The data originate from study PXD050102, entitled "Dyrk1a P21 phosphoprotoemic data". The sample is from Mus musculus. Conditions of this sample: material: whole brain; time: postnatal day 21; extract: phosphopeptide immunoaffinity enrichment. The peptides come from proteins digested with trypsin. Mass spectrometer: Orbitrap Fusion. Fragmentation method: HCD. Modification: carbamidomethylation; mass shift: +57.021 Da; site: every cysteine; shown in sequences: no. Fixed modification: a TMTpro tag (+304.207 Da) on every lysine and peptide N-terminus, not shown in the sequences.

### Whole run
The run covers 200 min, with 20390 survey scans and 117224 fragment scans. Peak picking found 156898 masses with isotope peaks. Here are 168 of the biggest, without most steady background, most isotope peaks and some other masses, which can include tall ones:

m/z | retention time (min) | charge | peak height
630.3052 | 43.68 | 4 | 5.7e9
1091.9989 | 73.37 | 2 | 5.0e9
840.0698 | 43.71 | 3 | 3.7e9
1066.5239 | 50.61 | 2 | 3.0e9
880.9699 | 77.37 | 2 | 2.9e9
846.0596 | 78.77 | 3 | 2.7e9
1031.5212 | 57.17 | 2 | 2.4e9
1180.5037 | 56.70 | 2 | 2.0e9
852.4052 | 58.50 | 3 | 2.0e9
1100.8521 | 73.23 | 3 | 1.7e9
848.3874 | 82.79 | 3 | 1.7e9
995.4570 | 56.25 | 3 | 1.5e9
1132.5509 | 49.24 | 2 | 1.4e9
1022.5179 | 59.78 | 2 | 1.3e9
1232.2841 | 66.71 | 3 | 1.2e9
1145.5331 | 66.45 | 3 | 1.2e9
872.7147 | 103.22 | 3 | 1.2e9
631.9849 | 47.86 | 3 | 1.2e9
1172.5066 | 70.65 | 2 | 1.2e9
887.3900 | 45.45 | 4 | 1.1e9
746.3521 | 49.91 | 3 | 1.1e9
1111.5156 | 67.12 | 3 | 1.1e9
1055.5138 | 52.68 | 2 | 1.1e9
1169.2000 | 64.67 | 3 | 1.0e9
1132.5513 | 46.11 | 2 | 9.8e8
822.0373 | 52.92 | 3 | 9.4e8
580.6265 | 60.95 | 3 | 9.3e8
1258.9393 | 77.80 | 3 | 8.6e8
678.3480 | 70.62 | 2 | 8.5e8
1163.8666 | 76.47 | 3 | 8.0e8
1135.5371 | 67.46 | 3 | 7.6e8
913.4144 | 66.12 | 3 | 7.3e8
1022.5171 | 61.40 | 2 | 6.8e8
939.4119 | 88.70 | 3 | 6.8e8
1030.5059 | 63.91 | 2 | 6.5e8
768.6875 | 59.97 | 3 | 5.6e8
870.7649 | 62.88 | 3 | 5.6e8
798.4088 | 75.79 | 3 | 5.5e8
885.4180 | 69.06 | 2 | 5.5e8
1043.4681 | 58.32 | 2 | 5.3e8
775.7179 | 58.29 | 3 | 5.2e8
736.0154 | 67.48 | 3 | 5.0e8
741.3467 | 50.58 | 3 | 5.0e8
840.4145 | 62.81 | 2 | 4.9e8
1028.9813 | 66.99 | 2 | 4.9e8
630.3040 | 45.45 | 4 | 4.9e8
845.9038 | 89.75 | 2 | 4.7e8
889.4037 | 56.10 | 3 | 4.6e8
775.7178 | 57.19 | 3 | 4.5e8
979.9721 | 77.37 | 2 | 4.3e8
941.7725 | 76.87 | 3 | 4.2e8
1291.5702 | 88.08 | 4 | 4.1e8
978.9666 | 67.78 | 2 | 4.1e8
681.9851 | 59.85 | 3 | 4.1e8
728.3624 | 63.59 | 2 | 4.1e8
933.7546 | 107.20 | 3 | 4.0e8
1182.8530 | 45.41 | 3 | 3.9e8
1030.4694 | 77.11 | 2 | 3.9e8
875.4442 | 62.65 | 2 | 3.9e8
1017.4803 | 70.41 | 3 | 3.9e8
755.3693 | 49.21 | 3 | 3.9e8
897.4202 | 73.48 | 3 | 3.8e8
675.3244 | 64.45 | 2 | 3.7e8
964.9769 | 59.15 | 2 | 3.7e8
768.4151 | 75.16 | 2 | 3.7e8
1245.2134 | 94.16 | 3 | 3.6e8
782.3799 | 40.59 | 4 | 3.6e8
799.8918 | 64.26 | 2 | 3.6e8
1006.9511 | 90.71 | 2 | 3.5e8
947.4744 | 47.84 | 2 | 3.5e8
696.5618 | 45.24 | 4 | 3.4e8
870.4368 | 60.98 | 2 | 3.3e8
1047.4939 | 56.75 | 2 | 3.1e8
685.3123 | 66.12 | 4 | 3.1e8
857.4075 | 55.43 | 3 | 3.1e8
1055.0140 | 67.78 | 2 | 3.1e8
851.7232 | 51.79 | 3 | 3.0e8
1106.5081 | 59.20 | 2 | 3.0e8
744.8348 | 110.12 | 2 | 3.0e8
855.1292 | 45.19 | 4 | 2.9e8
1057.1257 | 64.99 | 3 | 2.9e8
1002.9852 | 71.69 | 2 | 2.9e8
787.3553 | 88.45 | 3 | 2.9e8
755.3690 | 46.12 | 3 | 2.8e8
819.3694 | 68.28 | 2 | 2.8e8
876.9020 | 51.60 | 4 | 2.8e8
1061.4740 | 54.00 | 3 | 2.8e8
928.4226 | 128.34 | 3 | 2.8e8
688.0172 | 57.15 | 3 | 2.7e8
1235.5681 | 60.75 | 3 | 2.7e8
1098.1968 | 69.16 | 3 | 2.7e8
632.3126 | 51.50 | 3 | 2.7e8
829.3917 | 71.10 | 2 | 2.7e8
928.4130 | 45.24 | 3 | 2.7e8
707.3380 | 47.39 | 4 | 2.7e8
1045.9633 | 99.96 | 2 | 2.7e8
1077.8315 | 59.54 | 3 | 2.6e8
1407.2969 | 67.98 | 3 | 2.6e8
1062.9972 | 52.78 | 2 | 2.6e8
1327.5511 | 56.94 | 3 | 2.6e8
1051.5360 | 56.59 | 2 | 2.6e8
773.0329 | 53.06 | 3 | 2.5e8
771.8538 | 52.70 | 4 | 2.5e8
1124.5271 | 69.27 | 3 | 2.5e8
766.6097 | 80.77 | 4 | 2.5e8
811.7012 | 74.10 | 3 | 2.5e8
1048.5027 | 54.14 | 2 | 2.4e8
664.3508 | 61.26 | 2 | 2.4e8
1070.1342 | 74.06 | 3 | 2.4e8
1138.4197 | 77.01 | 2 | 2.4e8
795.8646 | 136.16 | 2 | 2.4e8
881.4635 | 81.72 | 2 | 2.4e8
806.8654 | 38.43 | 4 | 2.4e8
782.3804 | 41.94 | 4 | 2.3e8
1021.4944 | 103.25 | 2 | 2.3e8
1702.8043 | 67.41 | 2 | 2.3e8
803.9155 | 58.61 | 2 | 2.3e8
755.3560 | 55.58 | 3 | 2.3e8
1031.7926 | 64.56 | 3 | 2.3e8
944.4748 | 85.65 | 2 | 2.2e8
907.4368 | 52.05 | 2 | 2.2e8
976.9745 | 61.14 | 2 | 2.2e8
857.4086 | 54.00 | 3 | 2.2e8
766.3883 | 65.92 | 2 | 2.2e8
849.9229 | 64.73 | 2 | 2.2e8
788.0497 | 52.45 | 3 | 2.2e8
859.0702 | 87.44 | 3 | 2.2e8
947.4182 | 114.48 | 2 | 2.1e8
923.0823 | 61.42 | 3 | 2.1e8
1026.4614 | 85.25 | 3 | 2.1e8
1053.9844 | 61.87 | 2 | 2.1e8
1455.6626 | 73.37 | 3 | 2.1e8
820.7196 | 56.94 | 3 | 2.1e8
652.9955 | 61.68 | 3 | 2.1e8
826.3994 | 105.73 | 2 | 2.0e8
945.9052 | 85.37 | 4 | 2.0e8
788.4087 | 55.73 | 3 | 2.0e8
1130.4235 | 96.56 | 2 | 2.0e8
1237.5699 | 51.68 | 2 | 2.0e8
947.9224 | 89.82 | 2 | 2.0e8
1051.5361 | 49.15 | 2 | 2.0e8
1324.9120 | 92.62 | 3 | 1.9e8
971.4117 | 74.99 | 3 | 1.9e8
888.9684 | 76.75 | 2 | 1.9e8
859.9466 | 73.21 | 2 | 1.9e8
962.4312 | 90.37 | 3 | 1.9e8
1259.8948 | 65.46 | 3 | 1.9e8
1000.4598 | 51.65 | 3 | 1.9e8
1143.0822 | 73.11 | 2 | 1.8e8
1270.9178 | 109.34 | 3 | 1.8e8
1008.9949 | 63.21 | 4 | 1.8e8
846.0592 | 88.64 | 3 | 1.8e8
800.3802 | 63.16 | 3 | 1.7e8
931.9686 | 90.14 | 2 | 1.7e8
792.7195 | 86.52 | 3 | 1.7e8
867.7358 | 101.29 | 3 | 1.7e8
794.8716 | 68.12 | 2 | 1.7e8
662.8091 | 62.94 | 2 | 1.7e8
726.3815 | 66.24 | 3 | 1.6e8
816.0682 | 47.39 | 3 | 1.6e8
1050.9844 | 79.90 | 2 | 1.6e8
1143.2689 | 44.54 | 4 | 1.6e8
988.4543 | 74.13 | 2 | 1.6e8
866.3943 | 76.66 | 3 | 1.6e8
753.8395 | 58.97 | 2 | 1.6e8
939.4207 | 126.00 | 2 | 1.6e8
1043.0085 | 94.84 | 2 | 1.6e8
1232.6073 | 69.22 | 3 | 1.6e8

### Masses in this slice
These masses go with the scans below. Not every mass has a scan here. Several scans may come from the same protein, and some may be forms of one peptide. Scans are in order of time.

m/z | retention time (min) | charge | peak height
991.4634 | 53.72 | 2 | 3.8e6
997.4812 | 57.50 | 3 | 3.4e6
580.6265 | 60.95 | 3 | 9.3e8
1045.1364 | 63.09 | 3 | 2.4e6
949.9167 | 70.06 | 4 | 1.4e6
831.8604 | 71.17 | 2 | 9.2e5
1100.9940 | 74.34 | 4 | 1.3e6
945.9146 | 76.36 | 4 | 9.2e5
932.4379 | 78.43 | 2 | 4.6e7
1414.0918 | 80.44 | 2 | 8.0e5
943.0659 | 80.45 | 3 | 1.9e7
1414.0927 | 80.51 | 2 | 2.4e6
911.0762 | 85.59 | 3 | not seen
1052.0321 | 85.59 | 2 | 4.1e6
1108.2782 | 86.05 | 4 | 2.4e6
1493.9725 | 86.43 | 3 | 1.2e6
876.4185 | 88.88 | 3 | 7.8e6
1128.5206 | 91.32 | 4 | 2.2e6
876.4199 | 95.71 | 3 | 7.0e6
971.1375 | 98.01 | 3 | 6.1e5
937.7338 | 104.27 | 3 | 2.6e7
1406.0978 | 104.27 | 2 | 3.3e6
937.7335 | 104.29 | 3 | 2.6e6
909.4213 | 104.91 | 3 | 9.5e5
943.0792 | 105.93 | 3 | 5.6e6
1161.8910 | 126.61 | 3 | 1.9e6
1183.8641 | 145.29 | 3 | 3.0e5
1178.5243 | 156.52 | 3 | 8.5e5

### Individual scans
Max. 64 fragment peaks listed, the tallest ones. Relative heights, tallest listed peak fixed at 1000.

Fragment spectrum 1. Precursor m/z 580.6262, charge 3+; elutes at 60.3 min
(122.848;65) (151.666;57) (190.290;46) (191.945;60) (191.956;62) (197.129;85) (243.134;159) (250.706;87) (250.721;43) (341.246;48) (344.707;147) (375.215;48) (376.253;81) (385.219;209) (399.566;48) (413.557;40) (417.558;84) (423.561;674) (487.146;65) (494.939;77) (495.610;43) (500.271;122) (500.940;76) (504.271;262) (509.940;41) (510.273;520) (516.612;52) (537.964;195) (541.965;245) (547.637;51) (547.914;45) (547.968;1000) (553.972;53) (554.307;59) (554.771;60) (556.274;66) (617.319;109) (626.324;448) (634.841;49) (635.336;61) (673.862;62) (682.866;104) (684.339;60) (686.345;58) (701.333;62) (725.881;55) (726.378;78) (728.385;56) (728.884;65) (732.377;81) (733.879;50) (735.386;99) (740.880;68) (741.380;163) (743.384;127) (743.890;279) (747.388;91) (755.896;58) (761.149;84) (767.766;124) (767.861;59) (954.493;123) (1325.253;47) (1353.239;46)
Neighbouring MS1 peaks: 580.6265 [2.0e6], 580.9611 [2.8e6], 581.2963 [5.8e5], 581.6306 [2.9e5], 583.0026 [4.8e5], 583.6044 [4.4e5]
Likeliest peptide: AS[+79.9663]SRPRPDDLEI
Match confidence: 55%
Competing matches: ASS[+79.9663]RPRPDDLEI (prob. 45%)
Protein: Gap junction alpha-1 protein (Gja1, P23242)
Ions assigned for the leading candidate: 547.968 (precursor-H3PO4^3+), 626.324 (b8^2+), 243.134 (y2-H2O), 344.707 (b4-H3PO4^2+), 954.493 (y8), 376.253 (b1), 701.333 (y6), 755.896 (b11-H3PO4^2+), 634.841 (b9-H3PO4^2+)

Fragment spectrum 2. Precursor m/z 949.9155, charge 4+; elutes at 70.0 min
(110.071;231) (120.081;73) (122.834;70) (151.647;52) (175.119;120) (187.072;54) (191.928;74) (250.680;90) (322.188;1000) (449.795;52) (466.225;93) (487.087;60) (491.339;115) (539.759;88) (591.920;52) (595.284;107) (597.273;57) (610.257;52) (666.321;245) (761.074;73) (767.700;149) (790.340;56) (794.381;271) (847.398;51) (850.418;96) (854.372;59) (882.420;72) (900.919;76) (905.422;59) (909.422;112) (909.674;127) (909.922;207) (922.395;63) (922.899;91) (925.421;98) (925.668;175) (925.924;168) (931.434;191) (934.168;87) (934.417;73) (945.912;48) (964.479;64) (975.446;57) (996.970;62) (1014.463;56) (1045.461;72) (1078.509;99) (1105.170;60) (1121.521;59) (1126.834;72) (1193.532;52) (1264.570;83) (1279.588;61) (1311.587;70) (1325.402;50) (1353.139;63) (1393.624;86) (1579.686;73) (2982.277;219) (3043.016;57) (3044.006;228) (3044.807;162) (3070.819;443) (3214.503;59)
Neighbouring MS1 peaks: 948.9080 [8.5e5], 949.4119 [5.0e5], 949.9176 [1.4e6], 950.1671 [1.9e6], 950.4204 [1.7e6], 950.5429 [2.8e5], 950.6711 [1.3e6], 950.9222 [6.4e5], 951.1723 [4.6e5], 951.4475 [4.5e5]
Likeliest peptide: T[+79.9663]M[+15.9949]TNERPEENTSAIDGAGEEADFHQASADFR
Match confidence: 45%
Competing matches: TM[+15.9949]T[+79.9663]NERPEENTSAIDGAGEEADFHQASADFR (prob. 25%); TM[+15.9949]TNERPEENTS[+79.9663]AIDGAGEEADFHQASADFR (prob. 10%); TM[+15.9949]TNERPEENT[+79.9663]SAIDGAGEEADFHQASADFR (prob. 10%)
Protein: E3 ubiquitin-protein ligase HECW2 (Hecw2, Q6I6G8)
Ions assigned for the leading candidate: 322.188 (y2), 794.381 (y7), 666.321 (y6), 110.071 (imm. H), 931.434 (y8), 925.668 (precursor-H3PO4^4+ isotope), 925.924 (precursor-H3PO4^4+ 2nd isotope), 175.119 (y1), 595.284 (y5), 1078.509 (y9), 925.421 (precursor-H3PO4^4+), 466.225 (y8^2+), 922.899 (b13-NH3^2+), 539.759 (y9^2+), 1393.624 (y12), 1264.570 (y11), 1579.686 (y14), 120.081 (imm. F), 882.420 (b13-H3PO4^2+), 1045.461 (b15^2+), 922.395 (b13-H2O^2+), 854.372 (y16^2+), 597.273 (y10^2+), 790.340 (y14^2+), 187.072 (internal-GE), 1193.532 (y10)

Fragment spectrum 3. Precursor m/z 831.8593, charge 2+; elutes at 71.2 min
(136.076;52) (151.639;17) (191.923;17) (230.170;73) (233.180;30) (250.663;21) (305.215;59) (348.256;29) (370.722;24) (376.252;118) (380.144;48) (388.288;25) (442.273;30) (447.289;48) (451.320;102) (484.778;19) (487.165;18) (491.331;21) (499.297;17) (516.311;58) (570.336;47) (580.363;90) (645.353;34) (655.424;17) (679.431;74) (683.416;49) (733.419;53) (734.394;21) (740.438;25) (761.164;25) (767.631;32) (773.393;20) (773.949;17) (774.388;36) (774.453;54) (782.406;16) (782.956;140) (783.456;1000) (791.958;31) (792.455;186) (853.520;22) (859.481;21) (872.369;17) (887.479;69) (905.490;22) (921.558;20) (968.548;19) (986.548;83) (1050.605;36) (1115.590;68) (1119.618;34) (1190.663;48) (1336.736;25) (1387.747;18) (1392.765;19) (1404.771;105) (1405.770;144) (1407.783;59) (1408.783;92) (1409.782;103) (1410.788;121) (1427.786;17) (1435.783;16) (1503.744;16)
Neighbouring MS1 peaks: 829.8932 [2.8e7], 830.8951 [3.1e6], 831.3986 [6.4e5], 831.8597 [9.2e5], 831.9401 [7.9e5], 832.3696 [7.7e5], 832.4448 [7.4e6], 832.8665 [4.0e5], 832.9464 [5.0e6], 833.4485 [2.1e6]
Likeliest peptide: HGAIGLDGCYS[+79.9663]E
Match confidence: 90%
Competing matches: none
Protein: Serine/threonine-protein phosphatase 6 regulatory ankyrin repeat subunit C (Ankrd52, Q8BTI7)
Ions assigned: 305.215 (whole tag), 136.076 (imm. Y), 683.416 (b4), 380.144 (y3-H3PO4), 570.336 (b3), 442.273 (b1), 740.438 (b5), 853.520 (b6), 968.548 (b7), 484.778 (b7^2+), 499.297 (b2), 655.424 (a4)

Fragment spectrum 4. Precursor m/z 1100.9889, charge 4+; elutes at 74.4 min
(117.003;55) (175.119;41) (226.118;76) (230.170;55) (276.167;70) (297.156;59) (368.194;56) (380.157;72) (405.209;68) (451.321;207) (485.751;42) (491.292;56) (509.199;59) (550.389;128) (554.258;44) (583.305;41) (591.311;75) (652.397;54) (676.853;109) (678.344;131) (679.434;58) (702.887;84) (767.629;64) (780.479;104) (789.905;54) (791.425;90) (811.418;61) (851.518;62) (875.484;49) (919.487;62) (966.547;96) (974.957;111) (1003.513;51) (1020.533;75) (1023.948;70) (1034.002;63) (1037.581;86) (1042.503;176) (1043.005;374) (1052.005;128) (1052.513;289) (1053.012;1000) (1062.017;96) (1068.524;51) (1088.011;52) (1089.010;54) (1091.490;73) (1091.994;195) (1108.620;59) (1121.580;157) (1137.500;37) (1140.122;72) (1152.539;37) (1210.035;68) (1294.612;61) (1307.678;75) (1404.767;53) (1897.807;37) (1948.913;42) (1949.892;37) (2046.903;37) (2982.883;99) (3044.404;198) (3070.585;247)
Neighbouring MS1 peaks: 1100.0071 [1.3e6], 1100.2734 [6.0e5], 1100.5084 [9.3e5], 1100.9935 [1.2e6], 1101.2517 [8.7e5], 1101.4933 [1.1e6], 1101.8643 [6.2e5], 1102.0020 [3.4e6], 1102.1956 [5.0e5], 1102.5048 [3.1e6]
Likeliest peptide: TESVSEASTRPEGES[+79.9663]DPEGADSSCNESVTTQLSSVETR picked at isotope +1
Match confidence: 70%
Competing matches: TESVSEASTRPEGES[+79.9663]DPEGADSSCN[+0.9840]ESVTTQLSSVETR (prob. 10%); TESVS[+79.9663]EASTRPEGESDPEGADSSCNESVTTQLSSVETR picked at isotope +1 (prob. 5%)
Protein: E3 ubiquitin-protein ligase HECW2 (Hecw2, Q6I6G8), if the peptide is right
Ions assigned for the leading candidate: 1121.580 (y10), 678.344 (y6), 974.957 (b16-H3PO4^2+), 676.853 (b10^2+), 791.425 (y7), 1307.678 (y12), 1020.533 (y9), 591.311 (y5), 1023.948 (b16^2+), 276.167 (y2), 405.209 (y3), 919.487 (y8), 789.905 (b12^2+), 1088.011 (b18-H3PO4^2+), 1003.513 (y9-NH3), 1948.913 (b16-H3PO4), 175.119 (y1), 2046.903 (b16)

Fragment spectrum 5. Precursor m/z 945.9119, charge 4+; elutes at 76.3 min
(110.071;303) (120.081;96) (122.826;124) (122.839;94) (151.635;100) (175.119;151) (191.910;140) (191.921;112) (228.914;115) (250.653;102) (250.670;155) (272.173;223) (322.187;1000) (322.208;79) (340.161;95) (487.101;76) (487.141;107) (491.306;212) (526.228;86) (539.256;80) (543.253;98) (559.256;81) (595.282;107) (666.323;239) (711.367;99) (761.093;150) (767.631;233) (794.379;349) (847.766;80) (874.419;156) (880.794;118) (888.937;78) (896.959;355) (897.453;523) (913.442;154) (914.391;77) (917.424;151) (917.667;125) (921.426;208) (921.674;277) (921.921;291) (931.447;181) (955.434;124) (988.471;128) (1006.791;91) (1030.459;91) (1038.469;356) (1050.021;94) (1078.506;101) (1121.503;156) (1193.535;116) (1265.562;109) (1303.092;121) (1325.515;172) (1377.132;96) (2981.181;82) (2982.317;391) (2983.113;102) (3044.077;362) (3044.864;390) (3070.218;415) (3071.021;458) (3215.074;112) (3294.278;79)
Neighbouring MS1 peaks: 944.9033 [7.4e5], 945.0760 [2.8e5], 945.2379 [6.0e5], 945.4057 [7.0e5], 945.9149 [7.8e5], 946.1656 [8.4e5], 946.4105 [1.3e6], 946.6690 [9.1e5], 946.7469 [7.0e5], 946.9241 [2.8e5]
Likeliest peptide: T[+79.9663]MTNERPEENTSAIDGAGEEADFHQASADFR
Match confidence: 65%
Competing matches: TMT[+79.9663]NERPEENTSAIDGAGEEADFHQASADFR (prob. 20%)
Protein: E3 ubiquitin-protein ligase HECW2 (Hecw2, Q6I6G8)
Ions assigned for the leading candidate: 322.187 (y2), 1038.469 (y20-H2O^2+), 794.379 (y7), 110.071 (imm. H), 921.921 (precursor-H3PO4^4+ 2nd isotope), 921.674 (precursor-H3PO4^4+ isotope), 666.323 (y6), 921.426 (precursor-H3PO4^4+), 931.447 (y8), 874.419 (b13-H3PO4^2+), 175.119 (y1), 988.471 (b15-H3PO4^2+), 1303.092 (b22-H3PO4^2+), 1193.535 (y10), 595.282 (y5), 1078.506 (y9), 120.081 (imm. F), 559.256 (b6^2+), 914.391 (b13-H2O^2+)

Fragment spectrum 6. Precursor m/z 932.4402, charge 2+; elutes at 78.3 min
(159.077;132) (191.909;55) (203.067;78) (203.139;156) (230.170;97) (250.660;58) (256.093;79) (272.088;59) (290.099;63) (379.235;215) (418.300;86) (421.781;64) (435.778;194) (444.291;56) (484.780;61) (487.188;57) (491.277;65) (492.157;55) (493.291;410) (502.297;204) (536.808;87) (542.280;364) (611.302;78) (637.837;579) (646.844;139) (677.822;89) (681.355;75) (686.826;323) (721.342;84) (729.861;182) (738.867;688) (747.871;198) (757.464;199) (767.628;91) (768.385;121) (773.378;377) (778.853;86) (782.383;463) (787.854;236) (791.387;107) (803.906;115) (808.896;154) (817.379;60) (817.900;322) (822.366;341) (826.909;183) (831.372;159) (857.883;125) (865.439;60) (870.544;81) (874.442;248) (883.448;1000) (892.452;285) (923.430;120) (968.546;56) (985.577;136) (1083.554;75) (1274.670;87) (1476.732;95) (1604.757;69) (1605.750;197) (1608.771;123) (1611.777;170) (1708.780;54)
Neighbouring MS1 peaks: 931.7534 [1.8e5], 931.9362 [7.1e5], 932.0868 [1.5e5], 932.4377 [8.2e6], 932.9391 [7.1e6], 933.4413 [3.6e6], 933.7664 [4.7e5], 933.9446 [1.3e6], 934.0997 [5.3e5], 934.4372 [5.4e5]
Likeliest peptide: LRNS[+79.9663]LDSSDSDSAL
Match confidence: 99%
Competing matches: none
Protein: Uncharacterized protein C11orf96 homolog (Ag2, Q3UPL5)
Ions assigned: 883.448 (precursor-H3PO4^2+), 738.867 (b11-H3PO4^2+), 637.837 (b9-H3PO4^2+), 782.383 (b12-H3PO4^2+), 822.366 (b12-H2O^2+), 686.826 (b9^2+), 817.900 (b13-H3PO4^2+), 787.854 (b11^2+), 757.464 (b4-H3PO4), 831.372 (b12^2+), 203.139 (y2), 985.577 (b6-H3PO4), 159.077 (internal-SA), 857.883 (b13-H2O^2+), 923.430 (precursor-H2O^2+), 1476.732 (b11-H3PO4), 677.822 (b9-H2O^2+), 536.808 (b7-H3PO4^2+), 1274.670 (b9-H3PO4), 778.853 (b11-H2O^2+), 418.300 (b1), 721.342 (b10-H2O^2+), 870.544 (b5-H3PO4), 203.067 (internal-DS), 1083.554 (b6), 681.355 (b10-H3PO4^2+), 290.099 (internal-DSS), 272.088 (internal-DSS-H2O)

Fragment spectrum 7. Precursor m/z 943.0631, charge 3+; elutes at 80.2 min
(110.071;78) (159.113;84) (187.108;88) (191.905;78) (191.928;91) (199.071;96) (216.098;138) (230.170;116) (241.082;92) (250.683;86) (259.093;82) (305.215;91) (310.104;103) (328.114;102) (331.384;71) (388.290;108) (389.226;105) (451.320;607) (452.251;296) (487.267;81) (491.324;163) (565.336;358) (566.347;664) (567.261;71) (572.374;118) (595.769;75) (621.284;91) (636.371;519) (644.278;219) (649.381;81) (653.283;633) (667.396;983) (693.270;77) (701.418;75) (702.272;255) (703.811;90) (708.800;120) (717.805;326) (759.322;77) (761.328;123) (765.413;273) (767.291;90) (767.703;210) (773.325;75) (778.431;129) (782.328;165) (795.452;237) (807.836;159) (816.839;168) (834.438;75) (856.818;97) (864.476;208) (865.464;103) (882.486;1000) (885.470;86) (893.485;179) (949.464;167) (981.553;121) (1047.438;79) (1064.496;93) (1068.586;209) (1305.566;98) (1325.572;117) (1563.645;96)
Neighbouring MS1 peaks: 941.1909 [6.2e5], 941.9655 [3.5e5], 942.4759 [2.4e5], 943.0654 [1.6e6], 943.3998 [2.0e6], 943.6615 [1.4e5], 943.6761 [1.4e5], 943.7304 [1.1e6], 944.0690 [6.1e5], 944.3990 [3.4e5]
Likeliest peptide: M[+15.9949]LAES[+79.9663]DDS[+79.9663]GDEESVSQTDK
Match confidence: 99%
Competing matches: none
Protein: Oxysterol-binding protein 1 (Osbp, Q3B7Z2)
Ions assigned: 882.486 (y5), 667.396 (y3), 566.347 (y2), 451.320 (y1), 636.371 (b3), 565.336 (b2), 452.251 (b1), 765.413 (b4), 795.452 (y4), 1068.586 (y7), 864.476 (y5-H2O), 949.464 (b6-H3PO4), 216.098 (internal-SQ), 778.431 (y4-NH3), 981.553 (y6), 572.374 (b3-CH4SO), 389.226 (y4-H2O^2+), 865.464 (y5-NH3), 1064.496 (b7-H3PO4), 241.082 (internal-EE-H2O), 305.215 (whole tag), 187.108 (internal-SV), 159.113 (internal-SV-CO), 259.093 (internal-EE), 649.381 (y3-H2O), 1047.438 (b6), 834.438 (b5-H3PO4), 701.418 (b4-CH4SO)

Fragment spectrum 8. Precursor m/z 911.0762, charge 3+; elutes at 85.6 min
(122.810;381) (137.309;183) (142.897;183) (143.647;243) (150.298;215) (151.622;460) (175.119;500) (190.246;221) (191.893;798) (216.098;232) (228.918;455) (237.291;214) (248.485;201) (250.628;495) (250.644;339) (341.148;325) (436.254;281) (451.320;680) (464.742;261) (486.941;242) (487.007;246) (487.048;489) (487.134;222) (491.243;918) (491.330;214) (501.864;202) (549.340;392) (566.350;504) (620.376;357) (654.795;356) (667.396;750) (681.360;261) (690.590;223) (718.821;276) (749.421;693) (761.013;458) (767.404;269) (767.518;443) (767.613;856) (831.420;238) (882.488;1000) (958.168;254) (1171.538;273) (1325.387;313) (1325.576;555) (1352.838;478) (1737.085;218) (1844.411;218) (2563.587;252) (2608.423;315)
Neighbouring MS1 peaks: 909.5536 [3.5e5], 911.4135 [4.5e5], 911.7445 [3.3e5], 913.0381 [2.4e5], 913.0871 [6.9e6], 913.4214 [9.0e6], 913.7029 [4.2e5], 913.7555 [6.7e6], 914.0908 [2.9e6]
Likeliest peptide: MLAESDDSGDEES[+79.9663]VSQTDK
Match confidence: 40%
Competing matches: MLAES[+79.9663]DDSGDEESVSQTDK (prob. 35%); MLAESDDS[+79.9663]GDEESVSQTDK (prob. 15%)
Protein: Oxysterol-binding protein 1 (Osbp, Q3B7Z2)
Ions assigned for the leading candidate: 882.488 (y5), 667.396 (y3), 749.421 (b4), 451.320 (y1), 1325.576 (b10), 566.350 (y2), 549.340 (b2), 620.376 (b3), 436.254 (b1)

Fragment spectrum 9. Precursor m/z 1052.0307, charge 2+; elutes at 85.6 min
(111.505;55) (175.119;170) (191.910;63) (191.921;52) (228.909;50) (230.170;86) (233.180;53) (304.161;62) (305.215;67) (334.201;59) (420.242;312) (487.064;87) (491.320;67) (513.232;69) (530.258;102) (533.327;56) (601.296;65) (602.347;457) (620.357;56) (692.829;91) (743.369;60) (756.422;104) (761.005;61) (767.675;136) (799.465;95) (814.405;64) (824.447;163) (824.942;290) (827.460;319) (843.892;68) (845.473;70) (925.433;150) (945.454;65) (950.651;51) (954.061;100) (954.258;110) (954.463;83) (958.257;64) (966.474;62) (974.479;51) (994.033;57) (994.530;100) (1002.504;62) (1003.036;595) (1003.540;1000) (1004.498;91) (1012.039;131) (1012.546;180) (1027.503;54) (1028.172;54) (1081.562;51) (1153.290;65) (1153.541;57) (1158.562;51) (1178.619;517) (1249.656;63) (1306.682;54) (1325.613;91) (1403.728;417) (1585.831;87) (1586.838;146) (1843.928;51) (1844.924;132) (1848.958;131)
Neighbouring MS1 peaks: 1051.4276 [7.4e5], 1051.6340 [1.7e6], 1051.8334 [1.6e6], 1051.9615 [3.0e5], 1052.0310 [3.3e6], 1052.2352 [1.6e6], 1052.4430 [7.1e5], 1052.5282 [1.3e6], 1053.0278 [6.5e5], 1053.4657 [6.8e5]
Likeliest peptide: DLS[+79.9663]PGAPPAVAAAAPEER
Match confidence: 99%
Competing matches: none
Protein: Probable E3 ubiquitin-protein ligase HECTD2 (Hectd2, Q8CDU6)
Ions assigned: 1003.540 (precursor-H3PO4^2+ isotope), 1003.036 (precursor-H3PO4^2+), 1178.619 (y12), 602.347 (b3-H3PO4), 1403.728 (y15), 827.460 (b6-H3PO4), 420.242 (b1), 175.119 (y1), 925.433 (b6), 1586.838 (y17-H3PO4 isotope), 756.422 (b5-H3PO4), 530.258 (y4), 1585.831 (y17-H3PO4), 513.232 (y4-NH3), 305.215 (whole tag), 601.296 (y5), 814.405 (y8), 1249.656 (y13), 304.161 (y2), 743.369 (y7), 533.327 (b2), 1306.682 (y14), 1081.562 (y11)

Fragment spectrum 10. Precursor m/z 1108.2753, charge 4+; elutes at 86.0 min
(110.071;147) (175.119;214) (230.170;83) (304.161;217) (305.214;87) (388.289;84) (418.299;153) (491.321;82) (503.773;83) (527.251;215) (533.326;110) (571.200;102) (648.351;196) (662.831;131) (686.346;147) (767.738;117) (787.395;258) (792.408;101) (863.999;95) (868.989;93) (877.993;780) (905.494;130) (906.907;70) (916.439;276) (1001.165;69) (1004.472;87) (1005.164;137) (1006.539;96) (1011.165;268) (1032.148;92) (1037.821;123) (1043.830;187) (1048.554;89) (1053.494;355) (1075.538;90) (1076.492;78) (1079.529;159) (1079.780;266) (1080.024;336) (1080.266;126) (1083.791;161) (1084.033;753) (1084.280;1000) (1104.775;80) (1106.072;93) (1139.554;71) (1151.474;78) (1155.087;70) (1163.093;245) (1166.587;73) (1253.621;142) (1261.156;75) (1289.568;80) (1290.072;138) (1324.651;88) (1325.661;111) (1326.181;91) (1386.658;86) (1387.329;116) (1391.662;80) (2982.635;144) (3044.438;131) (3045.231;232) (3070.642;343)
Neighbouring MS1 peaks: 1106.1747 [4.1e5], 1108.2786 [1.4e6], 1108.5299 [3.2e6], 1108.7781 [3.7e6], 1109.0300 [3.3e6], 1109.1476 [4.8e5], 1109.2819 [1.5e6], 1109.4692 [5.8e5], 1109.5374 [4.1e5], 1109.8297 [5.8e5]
Likeliest peptide: IDDGSLTSQTKPEDDNPVENEDASIHETAS[+79.9663]LEER
Match confidence: 95%
Competing matches: none
Protein: E3 ubiquitin-protein ligase HECW2 (Hecw2, Q6I6G8)
Ions assigned: 877.993 (b11^2+), 1053.494 (y9-H3PO4), 916.439 (y8-H3PO4), 787.395 (y7-H3PO4), 1163.093 (b16^2+), 304.161 (y2), 527.251 (y9-H3PO4^2+), 175.119 (y1), 648.351 (b3), 418.299 (b1), 686.346 (y6-H3PO4), 110.071 (imm. H), 1253.621 (y11-H3PO4), 1290.072 (y23-H3PO4^2+ isotope), 662.831 (y12-H3PO4^2+), 905.494 (b6), 1325.661 (b19^2+), 533.326 (b2), 571.200 (internal-PEDDN), 792.408 (b5), 1006.539 (b7), 868.989 (b11-H2O^2+), 1106.072 (b15^2+), 1048.554 (b14^2+), 1324.651 (y12-H3PO4), 305.214 (whole tag), 1004.472 (y18-H3PO4^2+), 1289.568 (y23-H3PO4^2+), 1151.474 (y9), 1261.156 (b18^2+), 1166.587 (y10-H3PO4), 1139.554 (b26^3+)

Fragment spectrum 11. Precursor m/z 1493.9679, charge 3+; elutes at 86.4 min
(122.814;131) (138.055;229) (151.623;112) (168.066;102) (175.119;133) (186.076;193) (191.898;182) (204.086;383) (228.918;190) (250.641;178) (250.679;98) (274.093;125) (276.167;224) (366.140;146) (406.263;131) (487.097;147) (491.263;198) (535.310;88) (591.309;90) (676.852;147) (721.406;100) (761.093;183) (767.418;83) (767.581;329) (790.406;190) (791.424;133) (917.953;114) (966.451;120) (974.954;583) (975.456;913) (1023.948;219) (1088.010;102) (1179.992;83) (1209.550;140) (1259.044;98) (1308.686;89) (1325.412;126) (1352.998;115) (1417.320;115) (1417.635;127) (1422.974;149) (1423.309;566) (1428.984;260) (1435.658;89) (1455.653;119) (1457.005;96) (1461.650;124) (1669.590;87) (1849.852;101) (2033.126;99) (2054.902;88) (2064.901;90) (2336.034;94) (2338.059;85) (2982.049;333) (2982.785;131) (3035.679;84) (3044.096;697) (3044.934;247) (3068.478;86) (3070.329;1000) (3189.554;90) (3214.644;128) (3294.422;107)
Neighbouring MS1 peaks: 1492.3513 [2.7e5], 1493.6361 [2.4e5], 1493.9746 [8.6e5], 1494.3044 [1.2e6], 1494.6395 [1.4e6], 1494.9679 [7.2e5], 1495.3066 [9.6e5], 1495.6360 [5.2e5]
Likeliest peptide: TESVS[+79.9663]EASTRPEGESDPEGADSSCNES[+79.9663]VTTQLSSVETR
Match confidence: 15%
Competing matches: TESVSEASTRPEGES[+79.9663]DPEGADSSCNES[+79.9663]VTTQLSSVETR (prob. 10%); TESVS[+79.9663]EASTRPEGESDPEGADSSCNESVT[+79.9663]TQLSSVETR (prob. 10%); TESVS[+79.9663]EASTRPEGESDPEGADSSCNESVTT[+79.9663]QLSSVETR (prob. 10%)
Protein: E3 ubiquitin-protein ligase HECW2 (Hecw2, Q6I6G8), if the peptide is right
Ions assigned for the leading candidate: 975.456 (b16-H3PO4^2+ isotope), 974.954 (b16-H3PO4^2+), 276.167 (y2), 1023.948 (b16^2+), 1209.550 (b21-H3PO4^2+), 791.424 (y7), 175.119 (y1), 406.263 (b1), 3294.422 (y31-H3PO4), 1088.010 (b18-H3PO4^2+), 721.406 (b4), 2336.034 (y22-H3PO4), 591.309 (y5), 535.310 (b2)

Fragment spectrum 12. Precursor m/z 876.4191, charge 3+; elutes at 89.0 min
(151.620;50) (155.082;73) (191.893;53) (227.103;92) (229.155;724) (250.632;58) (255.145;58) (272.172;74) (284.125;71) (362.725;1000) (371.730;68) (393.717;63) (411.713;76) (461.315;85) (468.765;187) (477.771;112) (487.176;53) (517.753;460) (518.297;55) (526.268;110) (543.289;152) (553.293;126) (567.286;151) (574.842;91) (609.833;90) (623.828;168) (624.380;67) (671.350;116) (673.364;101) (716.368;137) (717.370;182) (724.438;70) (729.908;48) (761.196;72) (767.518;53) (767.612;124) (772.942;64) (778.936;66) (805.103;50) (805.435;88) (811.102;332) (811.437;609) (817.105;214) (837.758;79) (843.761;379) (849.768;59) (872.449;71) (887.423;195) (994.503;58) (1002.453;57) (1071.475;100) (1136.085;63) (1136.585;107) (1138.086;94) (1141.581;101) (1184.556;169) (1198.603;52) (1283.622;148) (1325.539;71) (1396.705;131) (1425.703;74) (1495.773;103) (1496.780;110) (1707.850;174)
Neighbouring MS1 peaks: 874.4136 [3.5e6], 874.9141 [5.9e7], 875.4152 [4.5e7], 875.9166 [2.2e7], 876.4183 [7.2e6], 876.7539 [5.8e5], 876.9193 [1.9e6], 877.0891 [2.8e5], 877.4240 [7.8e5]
Likeliest peptide: RPPS[+79.9663]PDVIVLS[+79.9663]DSEQPSSPR
Match confidence: 99%
Competing matches: none
Protein: Transcriptional repressor p66 alpha (Gatad2a, Q8CHY6)
Ions assigned: 362.725 (b4-H3PO4^2+), 517.753 (b6^2+), 843.761 (precursor-H3PO4^3+), 887.423 (y8), 468.765 (b6-H3PO4^2+), 1707.850 (y16-H3PO4), 1184.556 (y11-H3PO4), 623.828 (b8^2+), 543.289 (y5), 567.286 (b7^2+), 1283.622 (y12-H3PO4), 1396.705 (y13-H3PO4), 671.350 (y6), 1496.780 (y14-H3PO4 isotope), 1495.773 (y14-H3PO4), 673.364 (b9^2+), 1071.475 (y10-H3PO4), 574.842 (b8-H3PO4^2+), 461.315 (b1), 411.713 (b4^2+), 272.172 (y2), 724.438 (b4-H3PO4), 624.380 (b9-H3PO4^2+), 255.145 (y2-NH3), 1002.453 (y9), 518.297 (b7-H3PO4^2+), 729.908 (b10^2+)

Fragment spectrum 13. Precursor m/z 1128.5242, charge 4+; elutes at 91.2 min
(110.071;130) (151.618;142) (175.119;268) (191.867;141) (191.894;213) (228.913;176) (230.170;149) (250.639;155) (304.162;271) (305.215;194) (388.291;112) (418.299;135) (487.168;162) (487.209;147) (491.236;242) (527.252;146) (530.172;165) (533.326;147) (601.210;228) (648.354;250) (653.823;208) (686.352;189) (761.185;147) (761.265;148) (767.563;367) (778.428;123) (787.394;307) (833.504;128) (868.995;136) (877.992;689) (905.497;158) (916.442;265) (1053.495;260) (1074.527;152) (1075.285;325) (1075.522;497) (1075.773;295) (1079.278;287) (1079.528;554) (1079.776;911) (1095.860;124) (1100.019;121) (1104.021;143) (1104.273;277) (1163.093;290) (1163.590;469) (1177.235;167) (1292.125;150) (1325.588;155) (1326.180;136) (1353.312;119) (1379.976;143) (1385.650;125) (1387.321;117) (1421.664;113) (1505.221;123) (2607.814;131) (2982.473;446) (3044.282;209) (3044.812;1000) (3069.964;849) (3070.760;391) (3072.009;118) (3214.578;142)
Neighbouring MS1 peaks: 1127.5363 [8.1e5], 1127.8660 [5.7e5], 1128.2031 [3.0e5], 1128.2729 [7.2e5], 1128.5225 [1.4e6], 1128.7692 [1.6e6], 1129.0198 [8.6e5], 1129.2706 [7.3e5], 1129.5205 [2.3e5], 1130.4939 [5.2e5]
Likeliest peptide: IDDGSLTSQTKPEDDNPVENEDAS[+79.9663]IHETAS[+79.9663]LEER picked at isotope +1
Match confidence: 60%
Competing matches: IDDGSLTSQTKPEDDN[+0.9840]PVENEDAS[+79.9663]IHET[+79.9663]ASLEER (prob. 5%); IDDGSLTS[+79.9663]QTKPEDDNPVENEDASIHETAS[+79.9663]LEER picked at isotope +1 (prob. 5%)
Protein: E3 ubiquitin-protein ligase HECW2 (Hecw2, Q6I6G8), if the peptide is right
Ions assigned for the leading candidate: 877.992 (b11^2+), 1163.590 (b16^2+ isotope), 787.394 (y7-H3PO4), 1163.093 (b16^2+), 304.162 (y2), 175.119 (y1), 916.442 (y8-H3PO4), 1053.495 (y9-H3PO4), 648.354 (b3), 305.215 (whole tag), 686.352 (y6-H3PO4), 905.497 (b6), 533.326 (b2), 527.252 (y9-H3PO4^2+), 868.995 (b11-H2O^2+), 418.299 (b1), 110.071 (imm. H)

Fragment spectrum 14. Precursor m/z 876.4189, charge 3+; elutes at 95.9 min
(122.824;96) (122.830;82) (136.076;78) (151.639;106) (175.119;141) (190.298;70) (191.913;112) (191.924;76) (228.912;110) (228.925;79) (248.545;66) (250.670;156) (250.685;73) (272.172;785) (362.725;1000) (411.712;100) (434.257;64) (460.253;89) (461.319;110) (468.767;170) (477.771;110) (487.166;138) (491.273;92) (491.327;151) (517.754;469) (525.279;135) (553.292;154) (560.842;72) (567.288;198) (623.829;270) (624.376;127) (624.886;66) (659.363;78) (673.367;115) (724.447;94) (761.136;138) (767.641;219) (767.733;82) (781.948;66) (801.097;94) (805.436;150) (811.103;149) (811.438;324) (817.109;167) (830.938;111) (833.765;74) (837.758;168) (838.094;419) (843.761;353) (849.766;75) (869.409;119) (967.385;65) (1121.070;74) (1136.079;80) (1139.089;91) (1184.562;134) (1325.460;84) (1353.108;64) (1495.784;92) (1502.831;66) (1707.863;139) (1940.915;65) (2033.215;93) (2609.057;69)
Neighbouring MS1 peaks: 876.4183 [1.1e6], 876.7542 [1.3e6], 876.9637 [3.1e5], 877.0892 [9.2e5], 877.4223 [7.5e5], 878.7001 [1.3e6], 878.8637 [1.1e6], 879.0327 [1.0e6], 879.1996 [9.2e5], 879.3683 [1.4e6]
The same precursor as scan 12, but 7 min later. A modification may sit on another residue here, which would move the fragments between the two sites. Shared peaks include scan 12's b1, b4^2+, b6^2+, b7^2+, b8^2+, b9^2+ and y2.
Likeliest peptide: RPPS[+79.9663]PDVIVLSDSEQPSS[+79.9663]PR
Match confidence: 85%
Competing matches: RPPS[+79.9663]PDVIVLSDSEQPS[+79.9663]SPR (prob. 10%)
Protein: Transcriptional repressor p66 alpha (Gatad2a, Q8CHY6)
Ions assigned for the leading candidate: 362.725 (b4-H3PO4^2+), 272.172 (y2), 517.754 (b6^2+), 843.761 (precursor-H3PO4^3+), 623.829 (b8^2+), 567.288 (b7^2+), 468.767 (b6-H3PO4^2+), 175.119 (y1), 1707.863 (y16-H3PO4), 525.279 (y5-H3PO4), 1184.562 (y11-H3PO4), 624.376 (b9-H3PO4^2+), 869.409 (y8-H3PO4), 673.367 (b9^2+), 830.938 (b12^2+), 461.319 (b1), 411.712 (b4^2+), 724.447 (b4-H3PO4), 1495.784 (y14-H3PO4), 781.948 (b12-H3PO4^2+), 967.385 (y8)

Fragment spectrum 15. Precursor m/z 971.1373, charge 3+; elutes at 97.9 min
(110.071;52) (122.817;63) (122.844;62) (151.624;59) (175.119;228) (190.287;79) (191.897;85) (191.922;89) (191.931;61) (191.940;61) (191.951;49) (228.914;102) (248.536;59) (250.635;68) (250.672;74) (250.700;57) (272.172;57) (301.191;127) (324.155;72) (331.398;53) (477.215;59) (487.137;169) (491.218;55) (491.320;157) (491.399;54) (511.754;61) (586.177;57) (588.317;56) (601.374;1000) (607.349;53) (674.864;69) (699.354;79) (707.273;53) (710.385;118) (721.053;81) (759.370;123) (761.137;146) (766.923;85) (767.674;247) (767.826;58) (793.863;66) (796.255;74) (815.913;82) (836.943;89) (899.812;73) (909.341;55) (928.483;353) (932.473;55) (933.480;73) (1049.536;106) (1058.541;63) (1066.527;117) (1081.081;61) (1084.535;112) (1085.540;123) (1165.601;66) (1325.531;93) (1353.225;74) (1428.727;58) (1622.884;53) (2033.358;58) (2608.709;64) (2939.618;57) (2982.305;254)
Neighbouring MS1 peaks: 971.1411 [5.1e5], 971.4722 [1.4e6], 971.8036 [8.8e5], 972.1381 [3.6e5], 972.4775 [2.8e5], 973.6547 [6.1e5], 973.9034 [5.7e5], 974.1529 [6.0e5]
Likeliest peptide: RGT[+79.9663]PPETPPEALVSS[+79.9663]PGSVVQADR
Match confidence: 80%
Competing matches: RGT[+79.9663]PPETPPEALVS[+79.9663]SPGSVVQADR (prob. 10%)
Protein: AP-4 complex accessory subunit RUSC1 (Rusc1, Q8BG26)
Ions assigned for the leading candidate: 601.374 (b3-H3PO4), 928.483 (y9), 175.119 (y1), 301.191 (b3-H3PO4^2+), 759.370 (b11^2+), 1085.540 (y11-H3PO4 isotope), 710.385 (b11-H3PO4^2+), 1084.535 (y11-H3PO4), 766.923 (b12-H3PO4^2+), 815.913 (b12^2+), 699.354 (b3), 324.155 (internal-PPE), 674.864 (b10-H3PO4^2+), 511.754 (b6^2+), 588.317 (y5), 607.349 (internal-PPEALV)

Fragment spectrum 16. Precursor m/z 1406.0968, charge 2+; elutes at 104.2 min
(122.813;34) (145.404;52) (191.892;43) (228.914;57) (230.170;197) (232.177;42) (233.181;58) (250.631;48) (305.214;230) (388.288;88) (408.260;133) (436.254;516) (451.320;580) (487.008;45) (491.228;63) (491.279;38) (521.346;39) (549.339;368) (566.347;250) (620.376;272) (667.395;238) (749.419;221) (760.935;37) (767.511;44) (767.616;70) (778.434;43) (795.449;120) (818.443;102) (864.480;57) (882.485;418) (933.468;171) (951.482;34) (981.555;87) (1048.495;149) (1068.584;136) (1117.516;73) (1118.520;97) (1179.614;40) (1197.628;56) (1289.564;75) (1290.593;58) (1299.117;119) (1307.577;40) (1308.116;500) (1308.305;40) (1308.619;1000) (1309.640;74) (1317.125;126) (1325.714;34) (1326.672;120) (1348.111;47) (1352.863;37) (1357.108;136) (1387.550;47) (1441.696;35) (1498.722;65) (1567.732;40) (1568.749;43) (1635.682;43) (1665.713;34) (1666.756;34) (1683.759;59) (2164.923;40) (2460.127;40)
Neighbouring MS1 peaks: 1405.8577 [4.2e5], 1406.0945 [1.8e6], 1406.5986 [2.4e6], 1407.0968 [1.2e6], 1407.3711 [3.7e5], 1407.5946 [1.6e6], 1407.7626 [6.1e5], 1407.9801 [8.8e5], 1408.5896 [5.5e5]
Relative to scan 7, the neutral mass is about 15.99 Da lighter. Shared peaks include scan 7's y1, y2, y3, y4, y5, y6 and y7. Shifted by that mass: scan 7's b1 to 436.254, b2 to 549.339, b3 to 620.376, b4 to 749.419.
Likeliest peptide: MLAES[+79.9663]DDS[+79.9663]GDEESVSQTDK
Match confidence: 99%
Competing matches: none
Protein: Oxysterol-binding protein 1 (Osbp, Q3B7Z2)
Ions assigned: 451.320 (y1), 436.254 (b1), 882.485 (y5), 549.339 (b2), 620.376 (b3), 566.347 (y2), 667.395 (y3), 305.214 (whole tag), 749.419 (b4), 933.468 (b6-H3PO4), 1048.495 (b7-H3PO4), 1357.108 (precursor-H3PO4^2+), 1068.584 (y7), 408.260 (a1), 1326.672 (y9), 795.449 (y4), 818.443 (b5-H3PO4), 981.555 (y6), 1309.640 (y9-NH3), 1498.722 (y11), 864.480 (y5-H2O), 1197.628 (y8), 1387.550 (b10-H3PO4), 1568.749 (y12-H3PO4 isotope), 1567.732 (y12-H3PO4), 1179.614 (y8-H2O), 521.346 (a2), 1441.696 (y10), 1665.713 (y12)

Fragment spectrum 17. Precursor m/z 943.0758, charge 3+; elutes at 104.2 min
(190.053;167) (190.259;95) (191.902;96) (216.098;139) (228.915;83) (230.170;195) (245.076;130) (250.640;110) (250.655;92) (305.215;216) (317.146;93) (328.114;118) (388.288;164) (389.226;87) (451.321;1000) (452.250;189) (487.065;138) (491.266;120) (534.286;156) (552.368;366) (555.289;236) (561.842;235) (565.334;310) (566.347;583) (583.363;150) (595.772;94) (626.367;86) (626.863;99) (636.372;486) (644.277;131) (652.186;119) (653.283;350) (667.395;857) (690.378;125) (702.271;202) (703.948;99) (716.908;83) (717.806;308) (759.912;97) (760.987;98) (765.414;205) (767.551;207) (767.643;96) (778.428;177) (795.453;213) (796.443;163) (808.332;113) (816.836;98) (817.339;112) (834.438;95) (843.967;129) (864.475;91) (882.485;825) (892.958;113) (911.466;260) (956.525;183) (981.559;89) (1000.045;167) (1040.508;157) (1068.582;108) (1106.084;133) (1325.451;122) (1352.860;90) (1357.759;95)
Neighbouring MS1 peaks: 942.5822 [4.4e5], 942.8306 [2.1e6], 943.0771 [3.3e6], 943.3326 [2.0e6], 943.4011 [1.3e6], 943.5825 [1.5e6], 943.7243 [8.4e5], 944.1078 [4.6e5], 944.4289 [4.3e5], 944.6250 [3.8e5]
Same precursor as scan 7, but 24 min later. The peaks in common include that scan's b4, y1, y2, y3, y4, y5, y6 and y7.
Likeliest peptide: M[+15.9949]LAES[+79.9663]DDS[+79.9663]GDEESVSQTDK
Match confidence: 90%
Competing matches: none
Protein: Oxysterol-binding protein 1 (Osbp, Q3B7Z2)
Ions assigned: 451.321 (y1), 667.395 (y3), 882.485 (y5), 566.347 (y2), 636.372 (b3), 565.334 (b2), 305.215 (whole tag), 795.453 (y4), 765.414 (b4), 452.250 (b1), 778.428 (y4-NH3), 216.098 (internal-SQ), 245.076 (internal-DE), 1068.582 (y7), 834.438 (b5-H3PO4), 317.146 (internal-SQT), 864.475 (y5-H2O), 981.559 (y6), 389.226 (y4-H2O^2+)

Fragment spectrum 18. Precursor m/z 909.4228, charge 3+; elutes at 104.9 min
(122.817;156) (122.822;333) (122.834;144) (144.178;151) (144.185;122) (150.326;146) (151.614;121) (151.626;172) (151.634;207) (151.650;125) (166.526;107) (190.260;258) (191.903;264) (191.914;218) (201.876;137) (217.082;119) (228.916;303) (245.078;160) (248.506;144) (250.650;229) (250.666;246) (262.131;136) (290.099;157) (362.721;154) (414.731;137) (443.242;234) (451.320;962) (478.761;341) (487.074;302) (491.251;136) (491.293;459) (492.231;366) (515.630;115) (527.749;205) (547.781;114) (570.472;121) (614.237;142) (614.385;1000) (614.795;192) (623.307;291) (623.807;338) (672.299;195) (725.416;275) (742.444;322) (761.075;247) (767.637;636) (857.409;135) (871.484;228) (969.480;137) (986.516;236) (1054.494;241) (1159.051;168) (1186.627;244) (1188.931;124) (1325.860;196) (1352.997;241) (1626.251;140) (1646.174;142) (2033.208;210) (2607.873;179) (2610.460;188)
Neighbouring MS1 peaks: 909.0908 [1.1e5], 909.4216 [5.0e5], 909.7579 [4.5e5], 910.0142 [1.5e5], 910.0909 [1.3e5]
Likeliest peptide: TGS[+79.9663]NIS[+79.9663]GASSDVSLDEQYK
Match confidence: 55%
Competing matches: T[+79.9663]GSNIS[+79.9663]GASSDVSLDEQYK (prob. 35%)
Protein: Oxysterol-binding protein 1 (Osbp, Q3B7Z2)
Ions assigned for the leading candidate: 614.385 (y2), 451.320 (y1), 742.444 (y3), 725.416 (y3-NH3), 1186.627 (y7), 1054.494 (b8-H3PO4), 986.516 (y5), 871.484 (y4), 290.099 (internal-SSD), 969.480 (y5-NH3), 857.409 (b5)

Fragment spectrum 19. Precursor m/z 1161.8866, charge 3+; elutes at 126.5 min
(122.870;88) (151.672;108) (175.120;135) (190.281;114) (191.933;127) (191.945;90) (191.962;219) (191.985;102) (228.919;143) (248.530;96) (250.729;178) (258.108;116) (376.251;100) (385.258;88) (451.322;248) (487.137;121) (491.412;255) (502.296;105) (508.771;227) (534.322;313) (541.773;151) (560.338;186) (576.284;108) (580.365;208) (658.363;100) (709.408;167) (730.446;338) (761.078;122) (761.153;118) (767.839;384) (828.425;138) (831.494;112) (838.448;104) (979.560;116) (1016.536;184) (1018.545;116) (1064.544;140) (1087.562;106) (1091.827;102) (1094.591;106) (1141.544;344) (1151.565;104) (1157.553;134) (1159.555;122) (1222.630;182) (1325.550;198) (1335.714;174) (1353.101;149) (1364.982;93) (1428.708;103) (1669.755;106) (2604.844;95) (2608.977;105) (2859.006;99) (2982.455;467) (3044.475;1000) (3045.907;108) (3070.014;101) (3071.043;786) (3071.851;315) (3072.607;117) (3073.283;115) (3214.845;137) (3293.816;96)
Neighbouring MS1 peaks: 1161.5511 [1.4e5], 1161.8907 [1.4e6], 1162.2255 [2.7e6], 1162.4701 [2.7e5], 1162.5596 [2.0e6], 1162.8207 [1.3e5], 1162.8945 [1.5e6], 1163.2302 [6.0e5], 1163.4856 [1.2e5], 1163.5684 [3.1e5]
Likeliest peptide: TQPVTFDEIQEVEEEGVS[+79.9663]PM[+15.9949]EEEK
Match confidence: 99%
Competing matches: none
Protein: Uncharacterized protein C11orf96 homolog (Ag2, Q3UPL5)
Ions assigned: 767.839 (y10^2+), 730.446 (b4), 534.322 (b2), 451.322 (y1), 580.365 (y2), 1222.630 (b8), 1335.714 (b9), 709.408 (y3), 541.773 (y6^2+), 1018.545 (y6-CH4SO), 831.494 (b5), 576.284 (y7-H3PO4^2+), 1151.565 (y7-H3PO4), 838.448 (y4)

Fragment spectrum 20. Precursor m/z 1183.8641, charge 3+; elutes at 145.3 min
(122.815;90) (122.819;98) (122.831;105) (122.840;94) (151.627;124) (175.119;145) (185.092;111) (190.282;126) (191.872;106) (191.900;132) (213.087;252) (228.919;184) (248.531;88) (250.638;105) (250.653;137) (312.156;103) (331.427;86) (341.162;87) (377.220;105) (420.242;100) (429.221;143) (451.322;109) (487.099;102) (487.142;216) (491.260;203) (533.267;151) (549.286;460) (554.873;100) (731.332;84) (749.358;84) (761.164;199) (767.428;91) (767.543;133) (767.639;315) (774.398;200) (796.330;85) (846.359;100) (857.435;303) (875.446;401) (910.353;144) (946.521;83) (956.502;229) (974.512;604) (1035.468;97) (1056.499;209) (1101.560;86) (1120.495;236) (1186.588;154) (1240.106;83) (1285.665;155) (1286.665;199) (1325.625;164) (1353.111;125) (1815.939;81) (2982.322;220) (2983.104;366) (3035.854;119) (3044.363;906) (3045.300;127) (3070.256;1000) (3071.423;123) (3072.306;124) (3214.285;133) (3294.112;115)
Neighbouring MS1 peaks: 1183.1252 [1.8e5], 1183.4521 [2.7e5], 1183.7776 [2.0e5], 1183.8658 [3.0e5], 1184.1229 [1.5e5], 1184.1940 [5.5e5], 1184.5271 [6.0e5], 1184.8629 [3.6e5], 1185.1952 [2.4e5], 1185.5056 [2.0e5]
Likeliest peptide: DEPQTVPDVPSFGDS[+79.9663]PPLS[+79.9663]PIDM[+15.9949]DTQER
Match confidence: 55%
Competing matches: DEPQTVPDVPS[+79.9663]FGDSPPLS[+79.9663]PIDM[+15.9949]DTQER (prob. 20%); DEPQTVPDVPS[+79.9663]FGDS[+79.9663]PPLSPIDM[+15.9949]DTQER (prob. 10%)
Protein: Transcription factor JunD (Jund, P15066)
Ions assigned for the leading candidate: 974.512 (b6), 549.286 (b2), 875.446 (b5), 857.435 (b5-H2O), 1120.495 (y9), 956.502 (b6-H2O), 1056.499 (y9-CH4SO), 774.398 (b4), 1286.665 (b9 isotope), 1285.665 (b9), 1186.588 (b8), 533.267 (y4), 175.119 (y1), 910.353 (y7), 312.156 (internal-VPD), 846.359 (y7-CH4SO), 420.242 (b1), 731.332 (y6-CH4SO), 946.521 (a6)

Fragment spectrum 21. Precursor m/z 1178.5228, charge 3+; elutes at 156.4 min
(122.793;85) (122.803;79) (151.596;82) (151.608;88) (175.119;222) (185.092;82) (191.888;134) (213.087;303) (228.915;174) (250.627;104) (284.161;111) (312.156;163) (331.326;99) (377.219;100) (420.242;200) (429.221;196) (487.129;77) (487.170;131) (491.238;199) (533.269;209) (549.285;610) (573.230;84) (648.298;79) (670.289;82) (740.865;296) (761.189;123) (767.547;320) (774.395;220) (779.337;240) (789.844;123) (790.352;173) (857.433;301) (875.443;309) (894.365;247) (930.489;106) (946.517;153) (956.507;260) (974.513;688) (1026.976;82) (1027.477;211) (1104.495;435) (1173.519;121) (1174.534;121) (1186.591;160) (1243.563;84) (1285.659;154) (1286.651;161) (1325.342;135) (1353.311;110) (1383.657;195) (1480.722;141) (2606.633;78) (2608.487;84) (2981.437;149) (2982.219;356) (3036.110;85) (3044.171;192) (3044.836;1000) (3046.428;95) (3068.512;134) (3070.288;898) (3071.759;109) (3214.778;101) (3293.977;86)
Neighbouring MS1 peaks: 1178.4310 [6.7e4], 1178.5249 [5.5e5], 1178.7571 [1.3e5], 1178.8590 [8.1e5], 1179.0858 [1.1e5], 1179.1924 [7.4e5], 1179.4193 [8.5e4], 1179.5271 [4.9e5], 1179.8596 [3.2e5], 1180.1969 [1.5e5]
Likeliest peptide: DEPQTVPDVPSFGDS[+79.9663]PPLS[+79.9663]PIDMDTQER
Match confidence: 80%
Competing matches: DEPQTVPDVPS[+79.9663]FGDSPPLS[+79.9663]PIDMDTQER (prob. 15%)
Protein: Transcription factor JunD (Jund, P15066)
Ions assigned for the leading candidate: 974.513 (b6), 549.285 (b2), 1104.495 (y9), 875.443 (b5), 213.087 (internal-PD), 857.433 (b5-H2O), 740.865 (y13-H3PO4^2+), 956.507 (b6-H2O), 894.365 (y7), 779.337 (y6), 175.119 (y1), 774.395 (b4), 533.269 (y4), 420.242 (b1), 1383.657 (y12-H3PO4), 790.352 (y13^2+ isotope), 312.156 (internal-VPD), 1186.591 (b8), 1285.659 (b9), 946.517 (a6), 1480.722 (y13-H3PO4), 789.844 (y13^2+), 1173.519 (y10-H3PO4), 284.161 (internal-VPS), 185.092 (internal-PS), 648.298 (y5)

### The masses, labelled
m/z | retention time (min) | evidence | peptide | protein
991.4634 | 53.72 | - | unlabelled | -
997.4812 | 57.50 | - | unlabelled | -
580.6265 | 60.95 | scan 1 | AS[+79.9663]SRPRPDDLEI (site uncertain) | Gja1
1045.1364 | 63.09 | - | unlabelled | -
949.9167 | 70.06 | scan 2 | T[+79.9663]M[+15.9949]TNERPEENTSAIDGAGEEADFHQASADFR (site uncertain) | Hecw2
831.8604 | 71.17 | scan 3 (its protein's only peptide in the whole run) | HGAIGLDGCYS[+79.9663]E | Ankrd52 (rests on one peptide)
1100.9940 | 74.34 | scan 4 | TESVSEASTRPEGES[+79.9663]DPEGADSSCNESVTTQLSSVETR picked at isotope +1 (uncertain) | Hecw2, if the peptide is right
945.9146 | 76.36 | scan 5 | T[+79.9663]MTNERPEENTSAIDGAGEEADFHQASADFR (site uncertain) | Hecw2
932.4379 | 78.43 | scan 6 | LRNS[+79.9663]LDSSDSDSAL | Ag2
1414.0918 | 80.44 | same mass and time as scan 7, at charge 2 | M[+15.9949]LAES[+79.9663]DDS[+79.9663]GDEESVSQTDK | Osbp
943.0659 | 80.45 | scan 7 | M[+15.9949]LAES[+79.9663]DDS[+79.9663]GDEESVSQTDK | Osbp
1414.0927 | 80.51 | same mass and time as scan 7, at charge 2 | M[+15.9949]LAES[+79.9663]DDS[+79.9663]GDEESVSQTDK | Osbp
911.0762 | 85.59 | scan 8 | MLAESDDSGDEES[+79.9663]VSQTDK (site uncertain) | Osbp
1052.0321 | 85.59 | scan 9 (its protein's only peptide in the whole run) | DLS[+79.9663]PGAPPAVAAAAPEER | Hectd2 (rests on one peptide)
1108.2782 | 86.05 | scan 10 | IDDGSLTSQTKPEDDNPVENEDASIHETAS[+79.9663]LEER | Hecw2
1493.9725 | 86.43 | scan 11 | TESVS[+79.9663]EASTRPEGESDPEGADSSCNES[+79.9663]VTTQLSSVETR (only a guess) | Hecw2, if the peptide is right
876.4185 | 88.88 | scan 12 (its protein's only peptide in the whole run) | RPPS[+79.9663]PDVIVLS[+79.9663]DSEQPSSPR | Gatad2a (rests on one peptide)
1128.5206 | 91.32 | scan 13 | IDDGSLTSQTKPEDDNPVENEDAS[+79.9663]IHETAS[+79.9663]LEER picked at isotope +1 (uncertain) | Hecw2, if the peptide is right
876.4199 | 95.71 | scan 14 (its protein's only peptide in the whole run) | RPPS[+79.9663]PDVIVLSDSEQPSS[+79.9663]PR (site uncertain) | Gatad2a (rests on one peptide)
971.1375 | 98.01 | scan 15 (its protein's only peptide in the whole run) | RGT[+79.9663]PPETPPEALVSS[+79.9663]PGSVVQADR (site uncertain) | Rusc1 (rests on one peptide)
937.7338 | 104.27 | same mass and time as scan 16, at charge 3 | MLAES[+79.9663]DDS[+79.9663]GDEESVSQTDK | Osbp
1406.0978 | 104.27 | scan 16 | MLAES[+79.9663]DDS[+79.9663]GDEESVSQTDK | Osbp
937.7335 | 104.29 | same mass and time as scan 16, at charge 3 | MLAES[+79.9663]DDS[+79.9663]GDEESVSQTDK | Osbp
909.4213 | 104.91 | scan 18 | TGS[+79.9663]NIS[+79.9663]GASSDVSLDEQYK (site uncertain) | Osbp
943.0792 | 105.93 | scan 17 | M[+15.9949]LAES[+79.9663]DDS[+79.9663]GDEESVSQTDK | Osbp
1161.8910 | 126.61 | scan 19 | TQPVTFDEIQEVEEEGVS[+79.9663]PM[+15.9949]EEEK | Ag2
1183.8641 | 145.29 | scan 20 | DEPQTVPDVPSFGDS[+79.9663]PPLS[+79.9663]PIDM[+15.9949]DTQER (site uncertain) | Jund
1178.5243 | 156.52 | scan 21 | DEPQTVPDVPSFGDS[+79.9663]PPLS[+79.9663]PIDMDTQER (site uncertain) | Jund

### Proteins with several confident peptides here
- Scans 2, 5 and 10: 2 peptides of E3 ubiquitin-protein ligase HECW2 (Hecw2, Q6I6G8). These scans cover residues 496-529 and 875-905 of its 1578 residues. Scans 4, 11 and 13 may belong here too.
- Scans 6 and 19: 2 peptides of Uncharacterized protein C11orf96 homolog (Ag2, Q3UPL5). These scans cover residues 179-202 and 233-246 of its 246 residues.
- Scans 7, 8, 16, 17 and 18: 2 peptides of Oxysterol-binding protein 1 (Osbp, Q3B7Z2). These scans cover residues 184-202 and 375-393 of its 805 residues.